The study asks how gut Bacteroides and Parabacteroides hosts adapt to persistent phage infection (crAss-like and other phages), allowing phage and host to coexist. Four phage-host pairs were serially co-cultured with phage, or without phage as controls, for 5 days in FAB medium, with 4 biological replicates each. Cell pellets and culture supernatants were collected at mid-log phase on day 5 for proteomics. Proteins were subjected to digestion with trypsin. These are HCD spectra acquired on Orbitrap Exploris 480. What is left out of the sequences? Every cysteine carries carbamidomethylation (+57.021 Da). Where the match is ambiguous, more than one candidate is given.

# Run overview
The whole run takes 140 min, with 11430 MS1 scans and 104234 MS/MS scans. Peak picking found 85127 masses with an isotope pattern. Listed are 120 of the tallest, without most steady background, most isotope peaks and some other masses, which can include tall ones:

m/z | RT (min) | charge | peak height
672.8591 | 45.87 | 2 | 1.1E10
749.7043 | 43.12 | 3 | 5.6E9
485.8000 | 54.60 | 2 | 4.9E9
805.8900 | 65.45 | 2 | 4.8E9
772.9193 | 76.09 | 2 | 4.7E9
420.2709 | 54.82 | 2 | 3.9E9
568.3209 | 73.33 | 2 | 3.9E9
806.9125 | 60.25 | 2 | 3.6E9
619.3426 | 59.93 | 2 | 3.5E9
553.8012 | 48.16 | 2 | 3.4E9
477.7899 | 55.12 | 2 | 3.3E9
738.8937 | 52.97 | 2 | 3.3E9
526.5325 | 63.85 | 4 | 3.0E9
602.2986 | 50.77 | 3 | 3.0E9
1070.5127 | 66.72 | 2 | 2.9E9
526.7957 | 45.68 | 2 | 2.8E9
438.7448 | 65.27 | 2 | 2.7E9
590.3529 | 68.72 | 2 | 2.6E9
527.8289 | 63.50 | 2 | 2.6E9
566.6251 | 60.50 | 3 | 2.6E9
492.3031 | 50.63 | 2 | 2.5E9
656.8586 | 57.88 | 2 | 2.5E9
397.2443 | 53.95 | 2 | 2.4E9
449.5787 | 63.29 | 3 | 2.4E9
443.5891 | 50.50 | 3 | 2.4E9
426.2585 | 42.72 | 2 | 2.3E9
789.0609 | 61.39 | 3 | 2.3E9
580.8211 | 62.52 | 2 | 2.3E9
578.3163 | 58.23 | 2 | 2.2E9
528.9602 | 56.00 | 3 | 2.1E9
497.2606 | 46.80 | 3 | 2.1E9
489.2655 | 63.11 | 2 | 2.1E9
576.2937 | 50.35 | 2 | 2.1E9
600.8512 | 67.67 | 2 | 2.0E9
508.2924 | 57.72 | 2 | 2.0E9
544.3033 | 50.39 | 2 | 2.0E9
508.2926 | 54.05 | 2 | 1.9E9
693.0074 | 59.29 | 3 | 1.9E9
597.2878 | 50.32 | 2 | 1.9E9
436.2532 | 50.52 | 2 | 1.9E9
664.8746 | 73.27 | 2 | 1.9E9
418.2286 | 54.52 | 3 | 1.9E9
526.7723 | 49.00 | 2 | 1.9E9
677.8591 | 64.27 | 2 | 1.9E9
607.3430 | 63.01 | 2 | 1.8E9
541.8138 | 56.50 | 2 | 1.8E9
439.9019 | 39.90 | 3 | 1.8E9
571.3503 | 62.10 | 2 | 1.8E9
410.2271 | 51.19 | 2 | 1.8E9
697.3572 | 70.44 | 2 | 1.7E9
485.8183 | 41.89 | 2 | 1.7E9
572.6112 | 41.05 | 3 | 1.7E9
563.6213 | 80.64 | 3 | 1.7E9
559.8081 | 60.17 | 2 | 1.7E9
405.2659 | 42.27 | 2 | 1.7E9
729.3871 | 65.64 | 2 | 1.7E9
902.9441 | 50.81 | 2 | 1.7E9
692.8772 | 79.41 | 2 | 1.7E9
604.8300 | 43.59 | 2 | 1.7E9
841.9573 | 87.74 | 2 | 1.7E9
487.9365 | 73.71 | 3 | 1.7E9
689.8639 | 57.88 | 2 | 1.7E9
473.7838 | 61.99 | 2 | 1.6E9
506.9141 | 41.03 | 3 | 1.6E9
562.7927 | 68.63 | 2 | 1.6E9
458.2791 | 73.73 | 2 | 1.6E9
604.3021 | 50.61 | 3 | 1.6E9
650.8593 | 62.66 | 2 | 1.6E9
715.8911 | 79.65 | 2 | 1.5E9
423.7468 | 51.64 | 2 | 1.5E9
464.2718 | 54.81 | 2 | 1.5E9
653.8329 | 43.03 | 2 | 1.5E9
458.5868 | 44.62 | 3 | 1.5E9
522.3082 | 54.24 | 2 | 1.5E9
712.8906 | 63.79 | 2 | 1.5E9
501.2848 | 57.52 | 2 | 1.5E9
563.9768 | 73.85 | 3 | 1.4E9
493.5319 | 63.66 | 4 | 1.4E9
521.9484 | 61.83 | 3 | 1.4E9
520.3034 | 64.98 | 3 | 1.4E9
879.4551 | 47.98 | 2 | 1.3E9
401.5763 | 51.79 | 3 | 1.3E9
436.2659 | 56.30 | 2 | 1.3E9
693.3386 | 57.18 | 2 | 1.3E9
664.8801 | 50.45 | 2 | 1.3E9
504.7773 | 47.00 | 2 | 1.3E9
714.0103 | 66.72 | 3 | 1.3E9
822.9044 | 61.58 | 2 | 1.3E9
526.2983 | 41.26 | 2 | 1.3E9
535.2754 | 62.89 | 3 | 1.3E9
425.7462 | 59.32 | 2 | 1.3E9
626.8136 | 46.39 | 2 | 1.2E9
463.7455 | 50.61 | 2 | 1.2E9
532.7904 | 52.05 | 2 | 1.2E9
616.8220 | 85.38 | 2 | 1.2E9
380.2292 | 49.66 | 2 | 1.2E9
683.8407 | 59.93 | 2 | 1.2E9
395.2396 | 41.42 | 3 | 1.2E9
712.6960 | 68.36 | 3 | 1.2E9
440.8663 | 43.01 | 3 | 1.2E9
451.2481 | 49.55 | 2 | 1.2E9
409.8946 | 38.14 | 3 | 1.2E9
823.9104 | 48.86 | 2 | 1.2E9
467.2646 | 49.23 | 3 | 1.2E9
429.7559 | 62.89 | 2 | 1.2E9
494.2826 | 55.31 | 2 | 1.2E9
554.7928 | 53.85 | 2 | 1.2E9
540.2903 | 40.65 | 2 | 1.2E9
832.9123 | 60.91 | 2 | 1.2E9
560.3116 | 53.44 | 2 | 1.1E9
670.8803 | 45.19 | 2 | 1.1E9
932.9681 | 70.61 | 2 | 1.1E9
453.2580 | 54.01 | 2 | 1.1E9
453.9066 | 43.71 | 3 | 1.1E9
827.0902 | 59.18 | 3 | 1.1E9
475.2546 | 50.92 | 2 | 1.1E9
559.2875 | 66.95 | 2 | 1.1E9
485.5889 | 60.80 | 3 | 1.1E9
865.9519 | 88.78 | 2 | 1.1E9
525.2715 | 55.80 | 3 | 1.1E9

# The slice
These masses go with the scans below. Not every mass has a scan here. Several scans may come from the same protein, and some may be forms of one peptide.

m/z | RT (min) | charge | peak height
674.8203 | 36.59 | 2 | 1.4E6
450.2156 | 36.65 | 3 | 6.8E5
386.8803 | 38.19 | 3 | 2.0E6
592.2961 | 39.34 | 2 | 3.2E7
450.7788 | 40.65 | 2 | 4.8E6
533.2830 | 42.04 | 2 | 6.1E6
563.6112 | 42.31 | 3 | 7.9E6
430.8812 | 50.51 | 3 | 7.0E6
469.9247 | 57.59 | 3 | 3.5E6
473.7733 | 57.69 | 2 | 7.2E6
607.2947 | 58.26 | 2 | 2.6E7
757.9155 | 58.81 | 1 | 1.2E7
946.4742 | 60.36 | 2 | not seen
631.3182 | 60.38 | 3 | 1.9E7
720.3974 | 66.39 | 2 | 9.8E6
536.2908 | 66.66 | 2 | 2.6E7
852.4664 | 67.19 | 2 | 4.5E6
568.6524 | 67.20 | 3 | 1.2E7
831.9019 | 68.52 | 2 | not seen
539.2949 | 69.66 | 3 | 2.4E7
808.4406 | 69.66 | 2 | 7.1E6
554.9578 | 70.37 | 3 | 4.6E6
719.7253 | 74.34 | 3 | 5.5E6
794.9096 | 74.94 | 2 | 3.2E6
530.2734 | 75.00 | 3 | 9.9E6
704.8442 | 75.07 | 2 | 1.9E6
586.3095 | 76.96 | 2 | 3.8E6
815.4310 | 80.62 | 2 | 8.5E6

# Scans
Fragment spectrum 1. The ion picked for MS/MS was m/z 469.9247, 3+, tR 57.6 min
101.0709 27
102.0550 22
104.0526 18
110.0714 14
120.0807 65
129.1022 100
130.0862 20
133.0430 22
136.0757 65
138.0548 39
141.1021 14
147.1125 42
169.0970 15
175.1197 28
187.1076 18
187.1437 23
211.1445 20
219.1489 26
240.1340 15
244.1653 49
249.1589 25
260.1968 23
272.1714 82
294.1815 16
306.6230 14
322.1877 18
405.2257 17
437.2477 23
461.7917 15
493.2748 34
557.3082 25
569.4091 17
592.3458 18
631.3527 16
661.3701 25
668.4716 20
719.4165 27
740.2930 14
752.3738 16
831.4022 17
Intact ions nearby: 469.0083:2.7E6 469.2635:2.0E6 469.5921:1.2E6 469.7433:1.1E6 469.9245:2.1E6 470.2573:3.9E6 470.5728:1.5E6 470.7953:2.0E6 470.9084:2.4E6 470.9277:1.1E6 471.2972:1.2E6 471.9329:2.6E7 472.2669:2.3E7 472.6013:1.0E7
Labelled peaks: 147.1125 y1 | 260.1968 y2 | 187.1437 y3++ | 569.4091 y5 | 668.4716 y6 | 306.6230 b6++ | 740.2930 b7 | 129.1022 y1-H2O | 130.0862 y1-NH3 | 101.0709 imm(Q) | 110.0714 imm(H)
Suggested sequence: DGHSNTQVVPLLK, confident

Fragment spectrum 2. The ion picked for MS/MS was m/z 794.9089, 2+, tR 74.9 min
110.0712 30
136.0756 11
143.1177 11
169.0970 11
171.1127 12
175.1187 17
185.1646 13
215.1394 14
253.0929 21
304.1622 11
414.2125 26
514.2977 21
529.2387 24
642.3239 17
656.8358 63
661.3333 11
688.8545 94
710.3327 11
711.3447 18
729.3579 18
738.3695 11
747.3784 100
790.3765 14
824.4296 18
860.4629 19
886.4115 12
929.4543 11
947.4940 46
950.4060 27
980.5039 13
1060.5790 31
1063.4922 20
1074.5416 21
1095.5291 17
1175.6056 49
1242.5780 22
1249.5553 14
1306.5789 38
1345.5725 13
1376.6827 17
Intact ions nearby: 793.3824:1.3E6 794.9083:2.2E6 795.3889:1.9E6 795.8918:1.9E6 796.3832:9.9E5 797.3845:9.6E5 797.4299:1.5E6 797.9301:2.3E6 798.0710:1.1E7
Labelled peaks: 175.1187 y1 | 747.3784 y7 | 860.4629 y8 | 947.4940 y9 | 1060.5790 y10 | 1175.6056 y11 | 656.8358 y12++ | 738.3695 y13++ | 414.2125 b3 | 529.2387 b4 | 642.3239 b5 | 729.3579 b6 | 711.3447 b6-H2O | 824.4296 b7-H2O | 253.0929 internal-HD | 110.0712 imm(H) | 136.0756 imm(Y)
Suggested sequence: IYHDLSIPGFAEAR, confident
Probably co-isolated: GLIGGELCEM(+15.99)PLER/2 at m/z 795.39, with 171.1127 b2 | 304.1622 y2 | 514.2977 y4 | 661.3333 y5 | 790.3765 y6 | 950.4060 y7 | 1063.4922 y8 | 1249.5553 y10 | 1306.5789 y11

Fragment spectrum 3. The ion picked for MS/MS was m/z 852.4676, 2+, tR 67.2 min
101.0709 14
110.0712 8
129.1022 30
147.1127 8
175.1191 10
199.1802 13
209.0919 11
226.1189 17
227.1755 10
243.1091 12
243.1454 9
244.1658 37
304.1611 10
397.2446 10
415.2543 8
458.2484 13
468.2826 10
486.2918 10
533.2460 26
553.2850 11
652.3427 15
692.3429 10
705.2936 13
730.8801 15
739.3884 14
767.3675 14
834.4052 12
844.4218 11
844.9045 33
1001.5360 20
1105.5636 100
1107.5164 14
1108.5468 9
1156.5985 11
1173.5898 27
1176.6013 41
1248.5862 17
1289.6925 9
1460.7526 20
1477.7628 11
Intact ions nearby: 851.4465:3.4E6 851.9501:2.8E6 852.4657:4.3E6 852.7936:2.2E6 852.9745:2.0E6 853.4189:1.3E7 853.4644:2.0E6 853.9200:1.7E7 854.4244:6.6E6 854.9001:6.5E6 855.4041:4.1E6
Labelled peaks: 147.1127 y1 | 652.3427 y5 | 767.3675 y6 | 1105.5636 y9 | 553.2850 y9++ | 1176.6013 y10 | 1289.6925 y11 | 1477.7628 y13 | 739.3884 y13++ | 227.1755 b2 | 415.2543 b4 | 129.1022 y1-H2O | 397.2446 b4-H2O | 199.1802 a2 | 101.0709 imm(Q)
Suggested sequence: LLSTLAPLQN(+0.98)GRYEK, confident

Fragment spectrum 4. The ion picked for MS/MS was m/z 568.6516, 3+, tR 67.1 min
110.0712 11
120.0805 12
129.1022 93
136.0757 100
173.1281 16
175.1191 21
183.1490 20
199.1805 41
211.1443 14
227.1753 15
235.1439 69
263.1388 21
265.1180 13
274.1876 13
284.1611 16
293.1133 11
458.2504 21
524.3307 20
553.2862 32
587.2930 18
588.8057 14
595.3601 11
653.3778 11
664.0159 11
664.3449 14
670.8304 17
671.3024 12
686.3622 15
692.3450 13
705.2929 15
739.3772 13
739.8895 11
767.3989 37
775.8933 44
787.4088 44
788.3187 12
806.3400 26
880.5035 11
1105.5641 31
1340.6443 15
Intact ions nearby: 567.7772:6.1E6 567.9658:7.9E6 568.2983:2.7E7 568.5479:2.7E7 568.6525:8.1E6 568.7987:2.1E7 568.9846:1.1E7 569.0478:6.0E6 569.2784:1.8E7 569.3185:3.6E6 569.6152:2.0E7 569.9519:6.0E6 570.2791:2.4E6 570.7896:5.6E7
Same neutral mass as scan 3, in a different charge state and at about the same time. Recurring here: that scan's b2, y9 and y9++.
Labelled peaks: 1105.5641 y9 | 553.2862 y9++ | 588.8057 y10++ | 227.1753 b2 | 129.1022 y1-H2O | 787.4088 y14-NH3++ | 199.1805 a2 | 136.0757 imm(Y)
Suggested sequence: LLSTLAPLQN(+0.98)GRYEK, tentative

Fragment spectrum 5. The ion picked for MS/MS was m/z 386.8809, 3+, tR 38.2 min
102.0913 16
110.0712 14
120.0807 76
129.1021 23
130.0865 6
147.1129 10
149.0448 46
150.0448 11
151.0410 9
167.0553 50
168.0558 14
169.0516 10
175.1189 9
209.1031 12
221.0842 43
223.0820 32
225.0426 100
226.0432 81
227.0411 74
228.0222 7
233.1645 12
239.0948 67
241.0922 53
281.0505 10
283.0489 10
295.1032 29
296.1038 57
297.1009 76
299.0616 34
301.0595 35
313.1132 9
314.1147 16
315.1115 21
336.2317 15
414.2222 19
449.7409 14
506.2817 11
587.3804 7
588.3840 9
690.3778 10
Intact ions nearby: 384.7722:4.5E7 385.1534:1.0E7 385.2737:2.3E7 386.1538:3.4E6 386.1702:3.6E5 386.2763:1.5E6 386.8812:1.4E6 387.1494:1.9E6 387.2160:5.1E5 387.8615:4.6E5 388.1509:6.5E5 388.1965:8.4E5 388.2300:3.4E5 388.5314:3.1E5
Labelled peaks: 147.1129 y1 | 690.3778 y6 | 414.2222 y7++ | 449.7409 y8++ | 506.2817 y9++ | 129.1021 y1-H2O | 130.0865 y1-NH3 | 233.1645 a2 | 110.0712 imm(H) | 120.0807 imm(F)
Suggested sequence: FLAHQISQSK, fairly confident

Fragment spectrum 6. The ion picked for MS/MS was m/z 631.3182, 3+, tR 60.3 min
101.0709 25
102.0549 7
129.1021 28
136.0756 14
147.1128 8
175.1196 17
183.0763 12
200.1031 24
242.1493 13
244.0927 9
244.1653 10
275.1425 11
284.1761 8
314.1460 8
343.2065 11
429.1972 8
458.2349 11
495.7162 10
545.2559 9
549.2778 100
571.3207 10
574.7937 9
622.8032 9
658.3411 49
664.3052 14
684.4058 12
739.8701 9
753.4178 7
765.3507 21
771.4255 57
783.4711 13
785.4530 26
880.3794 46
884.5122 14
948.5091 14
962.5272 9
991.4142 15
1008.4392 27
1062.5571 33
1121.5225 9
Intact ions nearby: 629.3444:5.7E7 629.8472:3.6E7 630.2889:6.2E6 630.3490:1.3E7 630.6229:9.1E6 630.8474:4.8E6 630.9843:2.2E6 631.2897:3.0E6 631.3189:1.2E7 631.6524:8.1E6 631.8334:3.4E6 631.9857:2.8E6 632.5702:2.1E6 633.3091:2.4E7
Labelled peaks: 175.1196 y1 | 549.2778 y4 | 275.1425 y4++ | 664.3052 y5 | 765.3507 y6 | 880.3794 y7 | 1008.4392 y8 | 1121.5225 y9 | 545.2559 b5 | 658.3411 b6 | 771.4255 b7 | 884.5122 b8 | 991.4142 y8-NH3 | 495.7162 y8-H2O++ | 753.4178 b7-H2O | 242.1493 internal-LQ | 244.0927 internal-QD | 429.1972 internal-ADEI | 101.0709 imm(Q) | 102.0549 imm(E) | 136.0756 imm(Y)
Suggested sequence: TKADEIILQDTDPNYR, confident
Probably co-isolated: AQNYTLLDAPR/2 at m/z 631.33, with 200.1031 b2 | 314.1460 b3 | 343.2065 y3 | 458.2349 y4 | 571.3207 y5 | 684.4058 y6 | 785.4530 y7 | 948.5091 y8 | 1062.5571 y9

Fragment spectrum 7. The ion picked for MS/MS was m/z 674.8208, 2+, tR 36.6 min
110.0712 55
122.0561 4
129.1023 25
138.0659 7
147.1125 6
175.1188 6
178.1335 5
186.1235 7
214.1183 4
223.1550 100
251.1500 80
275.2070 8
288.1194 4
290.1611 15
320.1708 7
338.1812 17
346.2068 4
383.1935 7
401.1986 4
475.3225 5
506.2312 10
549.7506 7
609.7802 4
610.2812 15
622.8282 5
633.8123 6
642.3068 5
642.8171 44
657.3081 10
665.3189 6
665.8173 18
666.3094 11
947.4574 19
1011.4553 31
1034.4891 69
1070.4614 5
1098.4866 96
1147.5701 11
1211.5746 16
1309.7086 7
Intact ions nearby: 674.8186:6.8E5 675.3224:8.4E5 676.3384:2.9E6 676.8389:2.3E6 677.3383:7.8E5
Labelled peaks: 175.1188 y1 | 1098.4866 y9 | 549.7506 y9++ | 1211.5746 y10 | 251.1500 b2 | 338.1812 b3 | 1011.4553 b9 | 506.2312 b9++ | 947.4574 y8-CH4SO | 1034.4891 y9-CH4SO | 1147.5701 y10-CH4SO | 320.1708 b3-H2O | 223.1550 a2 | 642.8171 precursor-CH4SO++ | 665.8173 precursor-H2O++ | 666.3094 precursor-NH3++ | 110.0712 imm(H)
Suggested sequence: HISPEM(+15.99)QATYR, confident

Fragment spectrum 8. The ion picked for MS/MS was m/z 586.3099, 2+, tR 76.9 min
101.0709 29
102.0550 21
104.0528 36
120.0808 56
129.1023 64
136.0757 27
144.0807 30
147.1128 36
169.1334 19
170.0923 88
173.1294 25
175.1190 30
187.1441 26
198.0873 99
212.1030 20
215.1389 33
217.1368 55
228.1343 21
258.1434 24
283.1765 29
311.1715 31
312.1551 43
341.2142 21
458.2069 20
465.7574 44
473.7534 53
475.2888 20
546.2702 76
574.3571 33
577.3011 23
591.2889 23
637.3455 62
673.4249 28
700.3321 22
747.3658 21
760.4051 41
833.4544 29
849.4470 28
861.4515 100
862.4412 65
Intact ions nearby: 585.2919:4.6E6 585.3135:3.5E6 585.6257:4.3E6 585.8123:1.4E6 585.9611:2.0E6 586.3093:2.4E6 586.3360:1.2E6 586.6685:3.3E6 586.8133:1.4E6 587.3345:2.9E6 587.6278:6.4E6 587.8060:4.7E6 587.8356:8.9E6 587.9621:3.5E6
Labelled peaks: none made
Suggested sequence: unknown

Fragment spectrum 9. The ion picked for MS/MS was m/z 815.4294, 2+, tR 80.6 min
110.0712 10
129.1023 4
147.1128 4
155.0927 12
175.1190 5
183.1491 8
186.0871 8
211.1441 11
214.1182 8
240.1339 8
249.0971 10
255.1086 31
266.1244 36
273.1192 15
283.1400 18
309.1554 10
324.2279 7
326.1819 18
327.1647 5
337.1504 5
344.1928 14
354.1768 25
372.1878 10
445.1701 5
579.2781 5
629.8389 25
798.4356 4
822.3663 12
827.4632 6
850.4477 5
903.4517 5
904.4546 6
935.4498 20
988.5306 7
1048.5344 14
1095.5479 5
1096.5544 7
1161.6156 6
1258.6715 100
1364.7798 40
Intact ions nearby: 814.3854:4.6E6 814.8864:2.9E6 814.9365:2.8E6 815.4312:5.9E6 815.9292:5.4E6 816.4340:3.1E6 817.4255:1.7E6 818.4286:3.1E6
Labelled peaks: 147.1128 y1 | 579.2781 y5 | 822.3663 y7 | 935.4498 y8 | 1048.5344 y9 | 1161.6156 y10 | 1258.6715 y11 | 629.8389 y11++ | 186.0871 b3 | 273.1192 b4 | 372.1878 b5 | 129.1023 y1-H2O | 255.1086 b4-H2O | 354.1768 b5-H2O | 344.1928 a5 | 183.1491 internal-PL-CO | 211.1441 internal-PL | 324.2279 internal-PLI
Suggested sequence: GGASVPLILNETAMEK, confident

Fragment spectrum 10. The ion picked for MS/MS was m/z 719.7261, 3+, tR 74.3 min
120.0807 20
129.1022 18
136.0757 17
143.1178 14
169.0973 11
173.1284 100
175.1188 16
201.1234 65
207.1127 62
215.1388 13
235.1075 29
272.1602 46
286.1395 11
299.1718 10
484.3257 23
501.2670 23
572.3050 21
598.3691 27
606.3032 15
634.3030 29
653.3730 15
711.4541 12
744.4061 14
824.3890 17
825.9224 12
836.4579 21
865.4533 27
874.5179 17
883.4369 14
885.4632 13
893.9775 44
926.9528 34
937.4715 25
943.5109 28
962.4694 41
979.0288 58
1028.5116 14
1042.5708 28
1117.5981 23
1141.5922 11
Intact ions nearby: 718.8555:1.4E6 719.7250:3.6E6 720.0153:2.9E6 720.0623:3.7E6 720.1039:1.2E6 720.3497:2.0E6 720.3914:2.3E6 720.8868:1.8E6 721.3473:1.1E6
Labelled peaks: 175.1188 y1 | 484.3257 y4 | 598.3691 y5 | 711.4541 y6 | 874.5179 y7 | 1117.5981 y9 | 744.4061 y12++ | 836.4579 y14++ | 893.9775 y15++ | 943.5109 y16++ | 979.0288 y17++ | 201.1234 b2 | 272.1602 b3 | 885.4632 y15-NH3++ | 173.1284 a2 | 286.1395 internal-AVD | 136.0757 imm(Y)
Suggested sequence: SLAVDAINQKNEYINPVIR, confident
Probably co-isolated: QAVIYPDPLNPGR/2 at m/z 720.39, with 299.1718 b3 | 653.3730 y6 | 865.4533 y8 | 1028.5116 y9

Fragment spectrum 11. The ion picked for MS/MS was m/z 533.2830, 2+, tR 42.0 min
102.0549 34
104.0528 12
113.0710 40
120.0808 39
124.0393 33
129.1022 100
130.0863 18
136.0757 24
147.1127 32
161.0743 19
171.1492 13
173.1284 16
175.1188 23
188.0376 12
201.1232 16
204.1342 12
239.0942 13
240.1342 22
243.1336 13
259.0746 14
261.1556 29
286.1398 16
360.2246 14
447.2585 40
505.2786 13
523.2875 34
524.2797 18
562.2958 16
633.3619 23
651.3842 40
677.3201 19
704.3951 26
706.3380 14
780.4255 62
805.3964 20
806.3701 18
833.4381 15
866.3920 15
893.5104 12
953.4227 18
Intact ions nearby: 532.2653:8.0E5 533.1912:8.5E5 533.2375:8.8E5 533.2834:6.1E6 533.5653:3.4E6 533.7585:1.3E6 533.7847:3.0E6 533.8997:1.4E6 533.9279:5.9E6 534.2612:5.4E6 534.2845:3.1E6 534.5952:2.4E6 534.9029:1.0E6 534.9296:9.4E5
Labelled peaks: 147.1127 y1 | 204.1342 y2 | 261.1556 y3 | 360.2246 y4 | 523.2875 y5 | 651.3842 y6 | 780.4255 y7 | 893.5104 y8 | 447.2585 y8++ | 286.1398 b3 | 706.3380 b6 | 129.1022 y1-H2O | 130.0863 y1-NH3 | 524.2797 precursor-H2O++ | 102.0549 imm(E) | 136.0757 imm(Y)
Suggested sequence: GDIEKYVGGK, confident

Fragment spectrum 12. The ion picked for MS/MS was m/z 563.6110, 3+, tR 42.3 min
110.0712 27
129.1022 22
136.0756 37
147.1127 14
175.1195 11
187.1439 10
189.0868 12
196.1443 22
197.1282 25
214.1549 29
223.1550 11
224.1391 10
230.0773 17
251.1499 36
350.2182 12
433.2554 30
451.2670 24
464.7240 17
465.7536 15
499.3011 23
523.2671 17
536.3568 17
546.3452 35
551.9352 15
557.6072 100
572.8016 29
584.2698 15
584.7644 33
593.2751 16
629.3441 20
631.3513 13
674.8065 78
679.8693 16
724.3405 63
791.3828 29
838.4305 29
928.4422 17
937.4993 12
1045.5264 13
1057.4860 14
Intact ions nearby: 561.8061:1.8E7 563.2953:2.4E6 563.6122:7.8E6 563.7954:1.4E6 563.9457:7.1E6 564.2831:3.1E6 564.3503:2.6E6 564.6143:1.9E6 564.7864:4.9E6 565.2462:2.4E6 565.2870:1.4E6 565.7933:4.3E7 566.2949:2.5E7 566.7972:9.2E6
Labelled peaks: 175.1195 y1 | 631.3513 y5 | 791.3828 y6 | 928.4422 y7 | 464.7240 y7++ | 1057.4860 y8 | 593.2751 y9++ | 674.8065 y10++ | 724.3405 y11++ | 499.3011 y4-H2O | 584.2698 y9-H2O++ | 584.7644 y9-NH3++ | 224.1391 b2-H2O | 214.1549 a2 | 557.6072 precursor-H2O+++ | 110.0712 imm(H) | 136.0756 imm(Y)
Suggested sequence: QIVYQEHCNQLTR, confident

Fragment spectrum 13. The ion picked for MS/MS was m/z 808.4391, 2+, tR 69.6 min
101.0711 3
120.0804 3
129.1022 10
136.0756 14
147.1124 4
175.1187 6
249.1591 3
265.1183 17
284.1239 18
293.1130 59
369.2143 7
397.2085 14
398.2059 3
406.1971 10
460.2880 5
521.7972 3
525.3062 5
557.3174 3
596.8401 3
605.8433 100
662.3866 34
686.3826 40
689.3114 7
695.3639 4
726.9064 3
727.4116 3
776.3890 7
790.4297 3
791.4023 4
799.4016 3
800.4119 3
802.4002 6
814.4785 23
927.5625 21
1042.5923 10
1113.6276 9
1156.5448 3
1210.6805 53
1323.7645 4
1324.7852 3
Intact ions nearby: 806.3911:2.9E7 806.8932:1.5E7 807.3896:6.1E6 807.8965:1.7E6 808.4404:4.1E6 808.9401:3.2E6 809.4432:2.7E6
Labelled peaks: 175.1187 y1 | 460.2880 y4 | 686.3826 y6 | 814.4785 y7 | 927.5625 y8 | 1042.5923 y9 | 521.7972 y9++ | 1113.6276 y10 | 557.3174 y10++ | 1210.6805 y11 | 605.8433 y11++ | 1323.7645 y12 | 662.3866 y12++ | 726.9064 y13++ | 293.1130 b2 | 406.1971 b3 | 689.3114 b6 | 802.4002 b7 | 596.8401 y11-H2O++ | 265.1183 a2 | 284.1239 internal-PAD | 397.2085 internal-LPAD | 525.3062 internal-PADIK | 136.0756 imm(Y) | 727.4116 y13++ 13C
Suggested sequence: YELPADIKPEALTR, confident

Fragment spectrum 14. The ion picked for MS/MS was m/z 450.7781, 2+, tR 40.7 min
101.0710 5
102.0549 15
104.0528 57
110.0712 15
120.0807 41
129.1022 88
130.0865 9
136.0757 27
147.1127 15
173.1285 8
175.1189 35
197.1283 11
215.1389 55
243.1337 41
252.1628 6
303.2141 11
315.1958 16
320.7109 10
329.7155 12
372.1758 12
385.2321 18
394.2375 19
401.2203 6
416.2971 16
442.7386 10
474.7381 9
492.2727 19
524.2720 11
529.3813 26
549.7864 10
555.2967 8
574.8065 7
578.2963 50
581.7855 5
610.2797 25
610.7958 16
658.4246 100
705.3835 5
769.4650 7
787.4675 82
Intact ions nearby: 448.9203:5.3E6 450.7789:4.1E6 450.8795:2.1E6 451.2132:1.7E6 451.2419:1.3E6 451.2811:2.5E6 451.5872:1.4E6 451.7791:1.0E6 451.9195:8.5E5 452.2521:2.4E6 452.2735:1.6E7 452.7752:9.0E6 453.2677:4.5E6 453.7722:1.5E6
Labelled peaks: 175.1189 y1 | 303.2141 y2 | 416.2971 y3 | 529.3813 y4 | 658.4246 y5 | 329.7155 y5++ | 787.4675 y6 | 394.2375 y6++ | 243.1337 b2 | 372.1758 b3 | 320.7109 y5-H2O++ | 385.2321 y6-H2O++ | 215.1389 a2 | 102.0549 imm(E)
Suggested sequence: IEEIIKR, fairly confident

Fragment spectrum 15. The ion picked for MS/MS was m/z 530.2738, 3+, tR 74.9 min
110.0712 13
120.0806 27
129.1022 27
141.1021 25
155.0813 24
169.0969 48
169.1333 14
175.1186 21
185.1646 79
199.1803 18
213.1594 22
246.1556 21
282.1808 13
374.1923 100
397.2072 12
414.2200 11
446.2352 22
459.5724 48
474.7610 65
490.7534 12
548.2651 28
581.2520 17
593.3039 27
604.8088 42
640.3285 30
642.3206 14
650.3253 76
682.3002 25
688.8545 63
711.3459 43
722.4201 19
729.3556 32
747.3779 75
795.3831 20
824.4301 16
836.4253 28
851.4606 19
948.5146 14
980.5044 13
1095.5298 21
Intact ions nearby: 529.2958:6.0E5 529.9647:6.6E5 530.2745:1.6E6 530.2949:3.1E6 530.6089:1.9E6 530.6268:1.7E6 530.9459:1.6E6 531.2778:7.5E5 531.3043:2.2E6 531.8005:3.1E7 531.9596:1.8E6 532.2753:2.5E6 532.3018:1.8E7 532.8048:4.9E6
The same neutral mass as scan 2, in a different charge state and at about the same time. Recurring here: scan 2's b5, b6, y1 and y7.
Labelled peaks: 175.1186 y1 | 246.1556 y2 | 446.2352 y4 | 593.3039 y5 | 650.3253 y6 | 747.3779 y7 | 374.1923 y7++ | 642.3206 b5 | 729.3556 b6 | 711.3459 b6-H2O | 824.4301 b7-H2O | 155.0813 internal-PG | 110.0712 imm(H) | 120.0806 imm(F)
Suggested sequence: IYHDLSIPGFAEAR, confident

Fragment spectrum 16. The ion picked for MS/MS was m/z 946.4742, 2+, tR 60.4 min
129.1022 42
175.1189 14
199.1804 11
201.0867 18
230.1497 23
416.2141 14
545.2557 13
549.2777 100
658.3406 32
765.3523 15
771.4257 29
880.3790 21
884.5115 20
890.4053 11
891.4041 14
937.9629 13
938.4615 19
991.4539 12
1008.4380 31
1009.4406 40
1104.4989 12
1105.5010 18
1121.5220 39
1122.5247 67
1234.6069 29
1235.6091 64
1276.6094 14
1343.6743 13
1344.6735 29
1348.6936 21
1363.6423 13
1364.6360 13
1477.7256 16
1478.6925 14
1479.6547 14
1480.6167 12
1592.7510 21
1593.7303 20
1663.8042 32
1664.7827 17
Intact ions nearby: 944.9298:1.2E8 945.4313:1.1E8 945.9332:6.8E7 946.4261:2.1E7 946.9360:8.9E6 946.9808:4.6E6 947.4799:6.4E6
Same neutral mass as scan 6, at another charge and at about the same time. Recurring here: that scan's b7, b8, y1, y4, y6, y7, y8 and y9.
Labelled peaks: 175.1189 y1 | 549.2777 y4 | 765.3523 y6 | 880.3790 y7 | 1008.4380 y8 | 1121.5220 y9 | 1234.6069 y10 | 230.1497 b2 | 416.2141 b4 | 545.2557 b5 | 658.3406 b6 | 771.4257 b7 | 884.5115 b8 | 1343.6743 b12 | 1104.4989 y9-NH3 | 937.9629 precursor-NH3++ | 938.4615 precursor-NH3++ 13C
Suggested sequence: TKADEIILQDTDPNYR, confident

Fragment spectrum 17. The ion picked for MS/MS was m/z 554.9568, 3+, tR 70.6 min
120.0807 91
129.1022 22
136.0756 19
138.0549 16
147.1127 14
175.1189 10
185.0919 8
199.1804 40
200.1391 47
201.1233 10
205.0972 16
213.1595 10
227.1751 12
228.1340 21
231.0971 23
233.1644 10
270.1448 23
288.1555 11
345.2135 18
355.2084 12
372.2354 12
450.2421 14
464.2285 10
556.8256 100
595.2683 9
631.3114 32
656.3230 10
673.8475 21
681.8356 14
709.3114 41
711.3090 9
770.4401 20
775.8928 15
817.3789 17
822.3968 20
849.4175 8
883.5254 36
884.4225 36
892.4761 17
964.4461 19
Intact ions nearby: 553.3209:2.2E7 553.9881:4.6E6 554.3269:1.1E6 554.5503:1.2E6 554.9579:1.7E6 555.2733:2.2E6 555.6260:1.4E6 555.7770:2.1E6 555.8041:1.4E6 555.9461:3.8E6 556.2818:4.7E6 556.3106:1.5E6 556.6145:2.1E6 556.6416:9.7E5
Labelled peaks: 147.1127 y1 | 631.3114 y12++ | 201.1233 b2 | 288.1555 b3 | 129.1022 y1-H2O | 270.1448 b3-H2O | 120.0807 imm(F)
Suggested sequence: SLSIPGFAEAQGDIEK via the M+1 peak, tentative

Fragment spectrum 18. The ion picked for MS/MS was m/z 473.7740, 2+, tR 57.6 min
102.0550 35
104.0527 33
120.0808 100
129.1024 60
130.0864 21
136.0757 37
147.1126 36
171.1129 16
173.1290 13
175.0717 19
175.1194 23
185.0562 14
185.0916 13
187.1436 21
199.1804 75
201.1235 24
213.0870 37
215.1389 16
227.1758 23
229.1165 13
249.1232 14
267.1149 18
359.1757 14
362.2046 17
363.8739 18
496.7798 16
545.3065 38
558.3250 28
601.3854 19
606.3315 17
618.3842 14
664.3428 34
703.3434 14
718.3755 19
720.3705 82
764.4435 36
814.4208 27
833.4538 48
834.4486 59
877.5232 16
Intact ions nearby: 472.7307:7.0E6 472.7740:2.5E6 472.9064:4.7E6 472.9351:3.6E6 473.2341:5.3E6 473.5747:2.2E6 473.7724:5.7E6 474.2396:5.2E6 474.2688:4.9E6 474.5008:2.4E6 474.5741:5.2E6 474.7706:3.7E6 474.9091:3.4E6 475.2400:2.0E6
Labelled peaks: 147.1126 y1 | 362.2046 y3 | 606.3315 y5 | 720.3705 y6 | 833.4538 y7 | 227.1758 b2 | 129.1024 y1-H2O | 130.0864 y1-NH3 | 703.3434 y6-NH3 | 199.1804 a2 | 359.1757 internal-LNM | 104.0527 imm(M)
Suggested sequence: ILNMLNTK, confident

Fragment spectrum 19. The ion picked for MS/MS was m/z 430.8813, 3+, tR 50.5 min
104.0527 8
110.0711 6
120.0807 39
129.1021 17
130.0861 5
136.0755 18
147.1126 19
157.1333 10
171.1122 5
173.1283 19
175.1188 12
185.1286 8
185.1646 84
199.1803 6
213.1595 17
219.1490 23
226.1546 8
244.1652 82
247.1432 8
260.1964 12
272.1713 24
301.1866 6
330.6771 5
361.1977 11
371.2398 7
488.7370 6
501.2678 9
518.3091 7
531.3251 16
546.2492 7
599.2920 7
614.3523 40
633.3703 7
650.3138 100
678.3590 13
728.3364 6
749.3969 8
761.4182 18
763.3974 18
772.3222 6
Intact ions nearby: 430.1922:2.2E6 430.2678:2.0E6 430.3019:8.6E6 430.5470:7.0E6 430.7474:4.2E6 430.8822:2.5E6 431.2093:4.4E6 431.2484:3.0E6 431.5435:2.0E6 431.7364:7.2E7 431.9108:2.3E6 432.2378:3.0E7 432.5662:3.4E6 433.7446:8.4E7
Labelled peaks: 175.1188 y1 | 272.1713 y2 | 371.2398 y3 | 518.3091 y4 | 772.3222 b6 | 110.0711 imm(H) | 120.0807 imm(F) | 136.0755 imm(Y)
Suggested sequence: YLHDDQFVPR via the M+1 peak, leaning; or LDDWCRANIK, doubtful
The evidence is split between these peptides.

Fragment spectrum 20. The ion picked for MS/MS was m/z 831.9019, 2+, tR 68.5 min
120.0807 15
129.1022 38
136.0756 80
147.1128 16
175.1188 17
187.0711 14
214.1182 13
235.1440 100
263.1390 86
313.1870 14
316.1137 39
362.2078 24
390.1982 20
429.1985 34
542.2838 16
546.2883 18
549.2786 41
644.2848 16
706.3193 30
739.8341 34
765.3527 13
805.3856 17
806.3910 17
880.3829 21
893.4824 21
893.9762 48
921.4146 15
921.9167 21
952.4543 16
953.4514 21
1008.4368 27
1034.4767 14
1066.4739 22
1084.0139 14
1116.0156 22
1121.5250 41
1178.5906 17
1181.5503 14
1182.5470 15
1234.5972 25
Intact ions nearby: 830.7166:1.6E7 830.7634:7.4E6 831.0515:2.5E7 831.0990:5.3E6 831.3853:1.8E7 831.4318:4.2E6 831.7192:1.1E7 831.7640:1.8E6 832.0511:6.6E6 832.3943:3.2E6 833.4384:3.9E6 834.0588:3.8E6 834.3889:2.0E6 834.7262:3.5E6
Compared with scan 6, this peptide measures about 229.14 Da lighter. Shared peaks include scan 6's y1, y4, y6, y7, y8 and y9. Moved by the same mass: that scan's b5 to 316.1137 (b3 here), b6 to 429.1985 (b4 here), b7 to 542.2838 (b5 here).
Labelled peaks: 175.1188 y1 | 549.2786 y4 | 765.3527 y6 | 880.3829 y7 | 1008.4368 y8 | 1121.5250 y9 | 1234.5972 y10 | 187.0711 b2 | 316.1137 b3 | 429.1985 b4 | 542.2838 b5 | 136.0756 imm(Y)
Suggested sequence: ADEIILQDTDPNYR, confident
Probably co-isolated: YVVMSAPSKDDTPM(+15.99)FVCGVNEK/3 at m/z 830.72, with 147.1128 y1 | 263.1390 b2 | 362.2078 b3 | 390.1982 y3 | 546.2883 y5 | 706.3193 y6 | 805.3856 y7 | 952.4543 y8

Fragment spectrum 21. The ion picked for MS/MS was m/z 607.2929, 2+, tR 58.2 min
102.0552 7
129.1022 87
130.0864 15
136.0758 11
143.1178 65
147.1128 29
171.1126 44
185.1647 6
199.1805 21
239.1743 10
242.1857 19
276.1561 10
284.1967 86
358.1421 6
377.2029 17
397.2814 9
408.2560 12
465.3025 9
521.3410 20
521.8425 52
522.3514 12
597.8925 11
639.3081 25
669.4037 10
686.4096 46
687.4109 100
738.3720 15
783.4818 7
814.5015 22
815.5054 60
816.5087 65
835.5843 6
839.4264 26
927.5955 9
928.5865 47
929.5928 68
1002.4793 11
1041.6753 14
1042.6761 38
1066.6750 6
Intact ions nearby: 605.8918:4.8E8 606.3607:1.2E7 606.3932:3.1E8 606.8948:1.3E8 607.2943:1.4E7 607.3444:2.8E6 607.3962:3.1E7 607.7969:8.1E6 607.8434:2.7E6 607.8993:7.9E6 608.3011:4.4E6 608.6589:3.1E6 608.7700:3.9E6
Labelled peaks: 639.3081 y5 | 738.3720 y6 | 839.4264 y7 | 1002.4793 y8 | 358.1421 b3-NH3 | 102.0552 imm(E) | 136.0758 imm(Y)
Suggested sequence: NPYTVFESTR, fairly confident
Probably co-isolated: GIIIKPLVTEK/2 at m/z 605.89, with 147.1128 y1 | 171.1126 b2 | 276.1561 y2 | 284.1967 b3 | 377.2029 y3 | 397.2814 b4 | 686.4096 y6 | 814.5015 y7

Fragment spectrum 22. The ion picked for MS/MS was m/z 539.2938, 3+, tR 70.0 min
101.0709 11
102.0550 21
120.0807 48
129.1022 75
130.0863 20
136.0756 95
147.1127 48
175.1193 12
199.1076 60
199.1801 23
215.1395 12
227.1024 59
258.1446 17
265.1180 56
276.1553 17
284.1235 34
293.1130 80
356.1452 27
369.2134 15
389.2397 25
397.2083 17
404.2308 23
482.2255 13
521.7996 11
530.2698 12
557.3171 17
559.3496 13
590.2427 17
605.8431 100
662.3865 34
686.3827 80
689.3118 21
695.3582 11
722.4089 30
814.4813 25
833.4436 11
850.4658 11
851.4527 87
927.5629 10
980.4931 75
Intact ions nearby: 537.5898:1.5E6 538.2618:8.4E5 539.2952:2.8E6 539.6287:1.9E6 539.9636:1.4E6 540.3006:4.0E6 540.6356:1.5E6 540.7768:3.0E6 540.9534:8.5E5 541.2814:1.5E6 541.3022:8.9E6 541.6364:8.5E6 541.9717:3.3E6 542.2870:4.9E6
Same neutral mass as scan 13, in a different charge state and at about the same time. The peaks in common include scan 13's y1, y6, y7, y8, y9++, y10++, y11++ and y12++.
Labelled peaks: 175.1193 y1 | 686.3827 y6 | 814.4813 y7 | 927.5629 y8 | 521.7996 y9++ | 557.3171 y10++ | 605.8431 y11++ | 404.2308 y11+++ | 662.3865 y12++ | 293.1130 b2 | 689.3118 b6 | 265.1180 a2 | 284.1235 internal-PAD | 397.2083 internal-LPAD | 102.0550 imm(E) | 136.0756 imm(Y)
Suggested sequence: YELPADIKPEALTR, confident

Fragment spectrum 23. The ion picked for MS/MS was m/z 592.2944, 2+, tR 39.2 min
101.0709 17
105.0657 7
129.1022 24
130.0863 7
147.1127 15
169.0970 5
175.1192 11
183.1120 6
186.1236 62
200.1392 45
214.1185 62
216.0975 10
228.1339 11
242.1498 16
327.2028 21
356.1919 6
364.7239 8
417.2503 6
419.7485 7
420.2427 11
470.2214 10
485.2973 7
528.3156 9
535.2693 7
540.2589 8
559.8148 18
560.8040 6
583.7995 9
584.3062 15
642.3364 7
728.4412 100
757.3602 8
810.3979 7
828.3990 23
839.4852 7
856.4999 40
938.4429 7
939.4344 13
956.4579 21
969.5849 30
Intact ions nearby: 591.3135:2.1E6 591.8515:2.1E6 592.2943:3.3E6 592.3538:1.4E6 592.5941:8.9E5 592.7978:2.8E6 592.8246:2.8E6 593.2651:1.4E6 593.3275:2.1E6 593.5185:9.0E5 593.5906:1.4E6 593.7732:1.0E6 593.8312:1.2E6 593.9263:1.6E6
Labelled peaks: 147.1127 y1 | 642.3364 y5 | 757.3602 y6 | 828.3990 y7 | 956.4579 y8 | 535.2693 y9++ | 228.1339 b2 | 356.1919 b3 | 129.1022 y1-H2O | 130.0863 y1-NH3 | 938.4429 y8-H2O | 939.4344 y8-NH3 | 470.2214 y8-NH3++ | 200.1392 a2 | 101.0709 imm(Q)
Suggested sequence: NLQADHATWK, confident
Probably co-isolated: NVIQPTINKR/2 at m/z 591.85, with 175.1192 y1 | 214.1185 b2 | 327.2028 b3 | 728.4412 y6 | 856.4999 y7 | 969.5849 y8

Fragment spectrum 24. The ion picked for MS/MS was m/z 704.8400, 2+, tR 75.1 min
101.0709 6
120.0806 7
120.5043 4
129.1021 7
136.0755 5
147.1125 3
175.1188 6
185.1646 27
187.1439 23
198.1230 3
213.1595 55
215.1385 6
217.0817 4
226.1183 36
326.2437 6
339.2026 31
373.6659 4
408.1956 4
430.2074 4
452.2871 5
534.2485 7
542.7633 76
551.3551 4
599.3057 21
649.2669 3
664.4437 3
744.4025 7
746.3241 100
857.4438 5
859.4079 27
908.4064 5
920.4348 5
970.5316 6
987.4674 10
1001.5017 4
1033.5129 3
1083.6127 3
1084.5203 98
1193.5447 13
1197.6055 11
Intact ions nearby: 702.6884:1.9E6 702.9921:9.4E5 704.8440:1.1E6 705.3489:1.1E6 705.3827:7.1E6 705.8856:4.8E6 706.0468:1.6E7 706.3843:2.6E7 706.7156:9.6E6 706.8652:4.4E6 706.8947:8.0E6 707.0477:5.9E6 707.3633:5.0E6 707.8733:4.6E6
Labelled peaks: 175.1188 y1 | 908.4064 y7 | 1193.5447 y10 | 215.1385 b2 | 187.1439 a2 | 120.0806 imm(F)
Suggested sequence: TIGDINDDFIER via the M+1 peak, doubtful

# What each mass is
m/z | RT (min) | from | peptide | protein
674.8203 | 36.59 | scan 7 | HISPEM(+15.99)QATYR | Bacterial membrane protein YfhO (A0A6N2UY51)
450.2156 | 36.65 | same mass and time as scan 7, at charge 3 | HISPEM(+15.99)QATYR | Bacterial membrane protein YfhO (A0A6N2UY51)
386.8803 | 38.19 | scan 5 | FLAHQISQSK | Transmembrane protein (A0A6N2WKW0)
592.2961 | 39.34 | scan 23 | NLQADHATWK | ATP-binding protein (A0A415N536)
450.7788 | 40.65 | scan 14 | IEEIIKR | ATP-binding protein (A0A415N536)
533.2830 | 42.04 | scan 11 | GDIEKYVGGK | Sulfotransferase domain protein (A0A6N2RUZ7)
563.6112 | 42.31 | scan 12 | QIVYQEHCNQLTR | ATP-binding protein (A0A415N536)
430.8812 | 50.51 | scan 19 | YLHDDQFVPR via the M+1 peak (uncertain) | Bacterial membrane protein YfhO (A0A6N2UY51), if the peptide is right
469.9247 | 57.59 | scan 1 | DGHSNTQVVPLLK | ATP-binding protein (A0A415N536)
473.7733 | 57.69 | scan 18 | ILNMLNTK | Bacterial membrane protein YfhO (A0A6N2UY51)
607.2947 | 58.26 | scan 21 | NPYTVFESTR | Sulfotransferase domain protein (A0A6N2RUZ7)
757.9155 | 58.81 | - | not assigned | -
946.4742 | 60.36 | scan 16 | TKADEIILQDTDPNYR | Bacterial membrane protein YfhO (A0A6N2UY51)
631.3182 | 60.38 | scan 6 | TKADEIILQDTDPNYR | Bacterial membrane protein YfhO (A0A6N2UY51)
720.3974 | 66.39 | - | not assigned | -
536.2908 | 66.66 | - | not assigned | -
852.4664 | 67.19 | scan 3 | LLSTLAPLQN(+0.98)GRYEK | Sulfotransferase domain protein (A0A6N2RUZ7)
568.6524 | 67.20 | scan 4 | LLSTLAPLQN(+0.98)GRYEK (uncertain) | Sulfotransferase domain protein (A0A6N2RUZ7), if the peptide is right
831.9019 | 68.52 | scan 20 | ADEIILQDTDPNYR | Bacterial membrane protein YfhO (A0A6N2UY51)
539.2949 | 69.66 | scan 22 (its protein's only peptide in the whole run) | YELPADIKPEALTR | DUF4784 domain-containing protein (A0A6N2TIK0) (rests on one peptide)
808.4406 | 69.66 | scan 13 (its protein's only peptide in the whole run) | YELPADIKPEALTR | DUF4784 domain-containing protein (A0A6N2TIK0) (rests on one peptide)
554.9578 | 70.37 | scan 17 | SLSIPGFAEAQGDIEK via the M+1 peak (uncertain) | a variant or close relative of Sulfotransferase domain protein (A0A6N2RUZ7), if the peptide is right
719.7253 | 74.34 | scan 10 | SLAVDAINQKNEYINPVIR | Transmembrane protein (A0A6N2WKW0)
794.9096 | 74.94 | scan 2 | IYHDLSIPGFAEAR | Sulfotransferase domain protein (A0A6N2RUZ7)
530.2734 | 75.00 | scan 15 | IYHDLSIPGFAEAR | Sulfotransferase domain protein (A0A6N2RUZ7)
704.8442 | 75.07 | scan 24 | TIGDINDDFIER via the M+1 peak (only a guess) | ATP-binding protein (A0A415N536), if the peptide is right
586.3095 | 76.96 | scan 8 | not assigned | -
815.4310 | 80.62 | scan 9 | GGASVPLILNETAMEK | Bacterial membrane protein YfhO (A0A6N2UY51)

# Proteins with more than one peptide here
- Scans 1, 12, 14 and 23: 4 peptides of ATP-binding protein (DWZ95_15695, A0A415N536, Bacteroides intestinalis). These scans cover residues 341-347, 615-627, 670-679 and 1204-1216 of its 1220 residues. Scan 24 may belong here too.
- Scans 2, 3, 11, 15 and 21: 4 peptides of Sulfotransferase domain protein (BILFYP9_00810, A0A6N2RUZ7, Bacteroides intestinalis). These scans cover residues 48-62, 237-246 and 312-335 of its 368 residues. Scans 4 and 17 may belong here too.
- Scans 5 and 10: 2 peptides of Transmembrane protein (BILFYP9_03316, A0A6N2WKW0, Bacteroides intestinalis). These scans cover residues 111-120 and 216-234 of its 372 residues.
- Scans 6, 7, 9, 16, 18 and 20: 5 peptides of Bacterial membrane protein YfhO (BILFYP9_02351, A0A6N2UY51, Bacteroides intestinalis). These scans cover residues 296-311, 566-581, 620-630 and 649-656 of its 837 residues. Scan 19 may belong here too.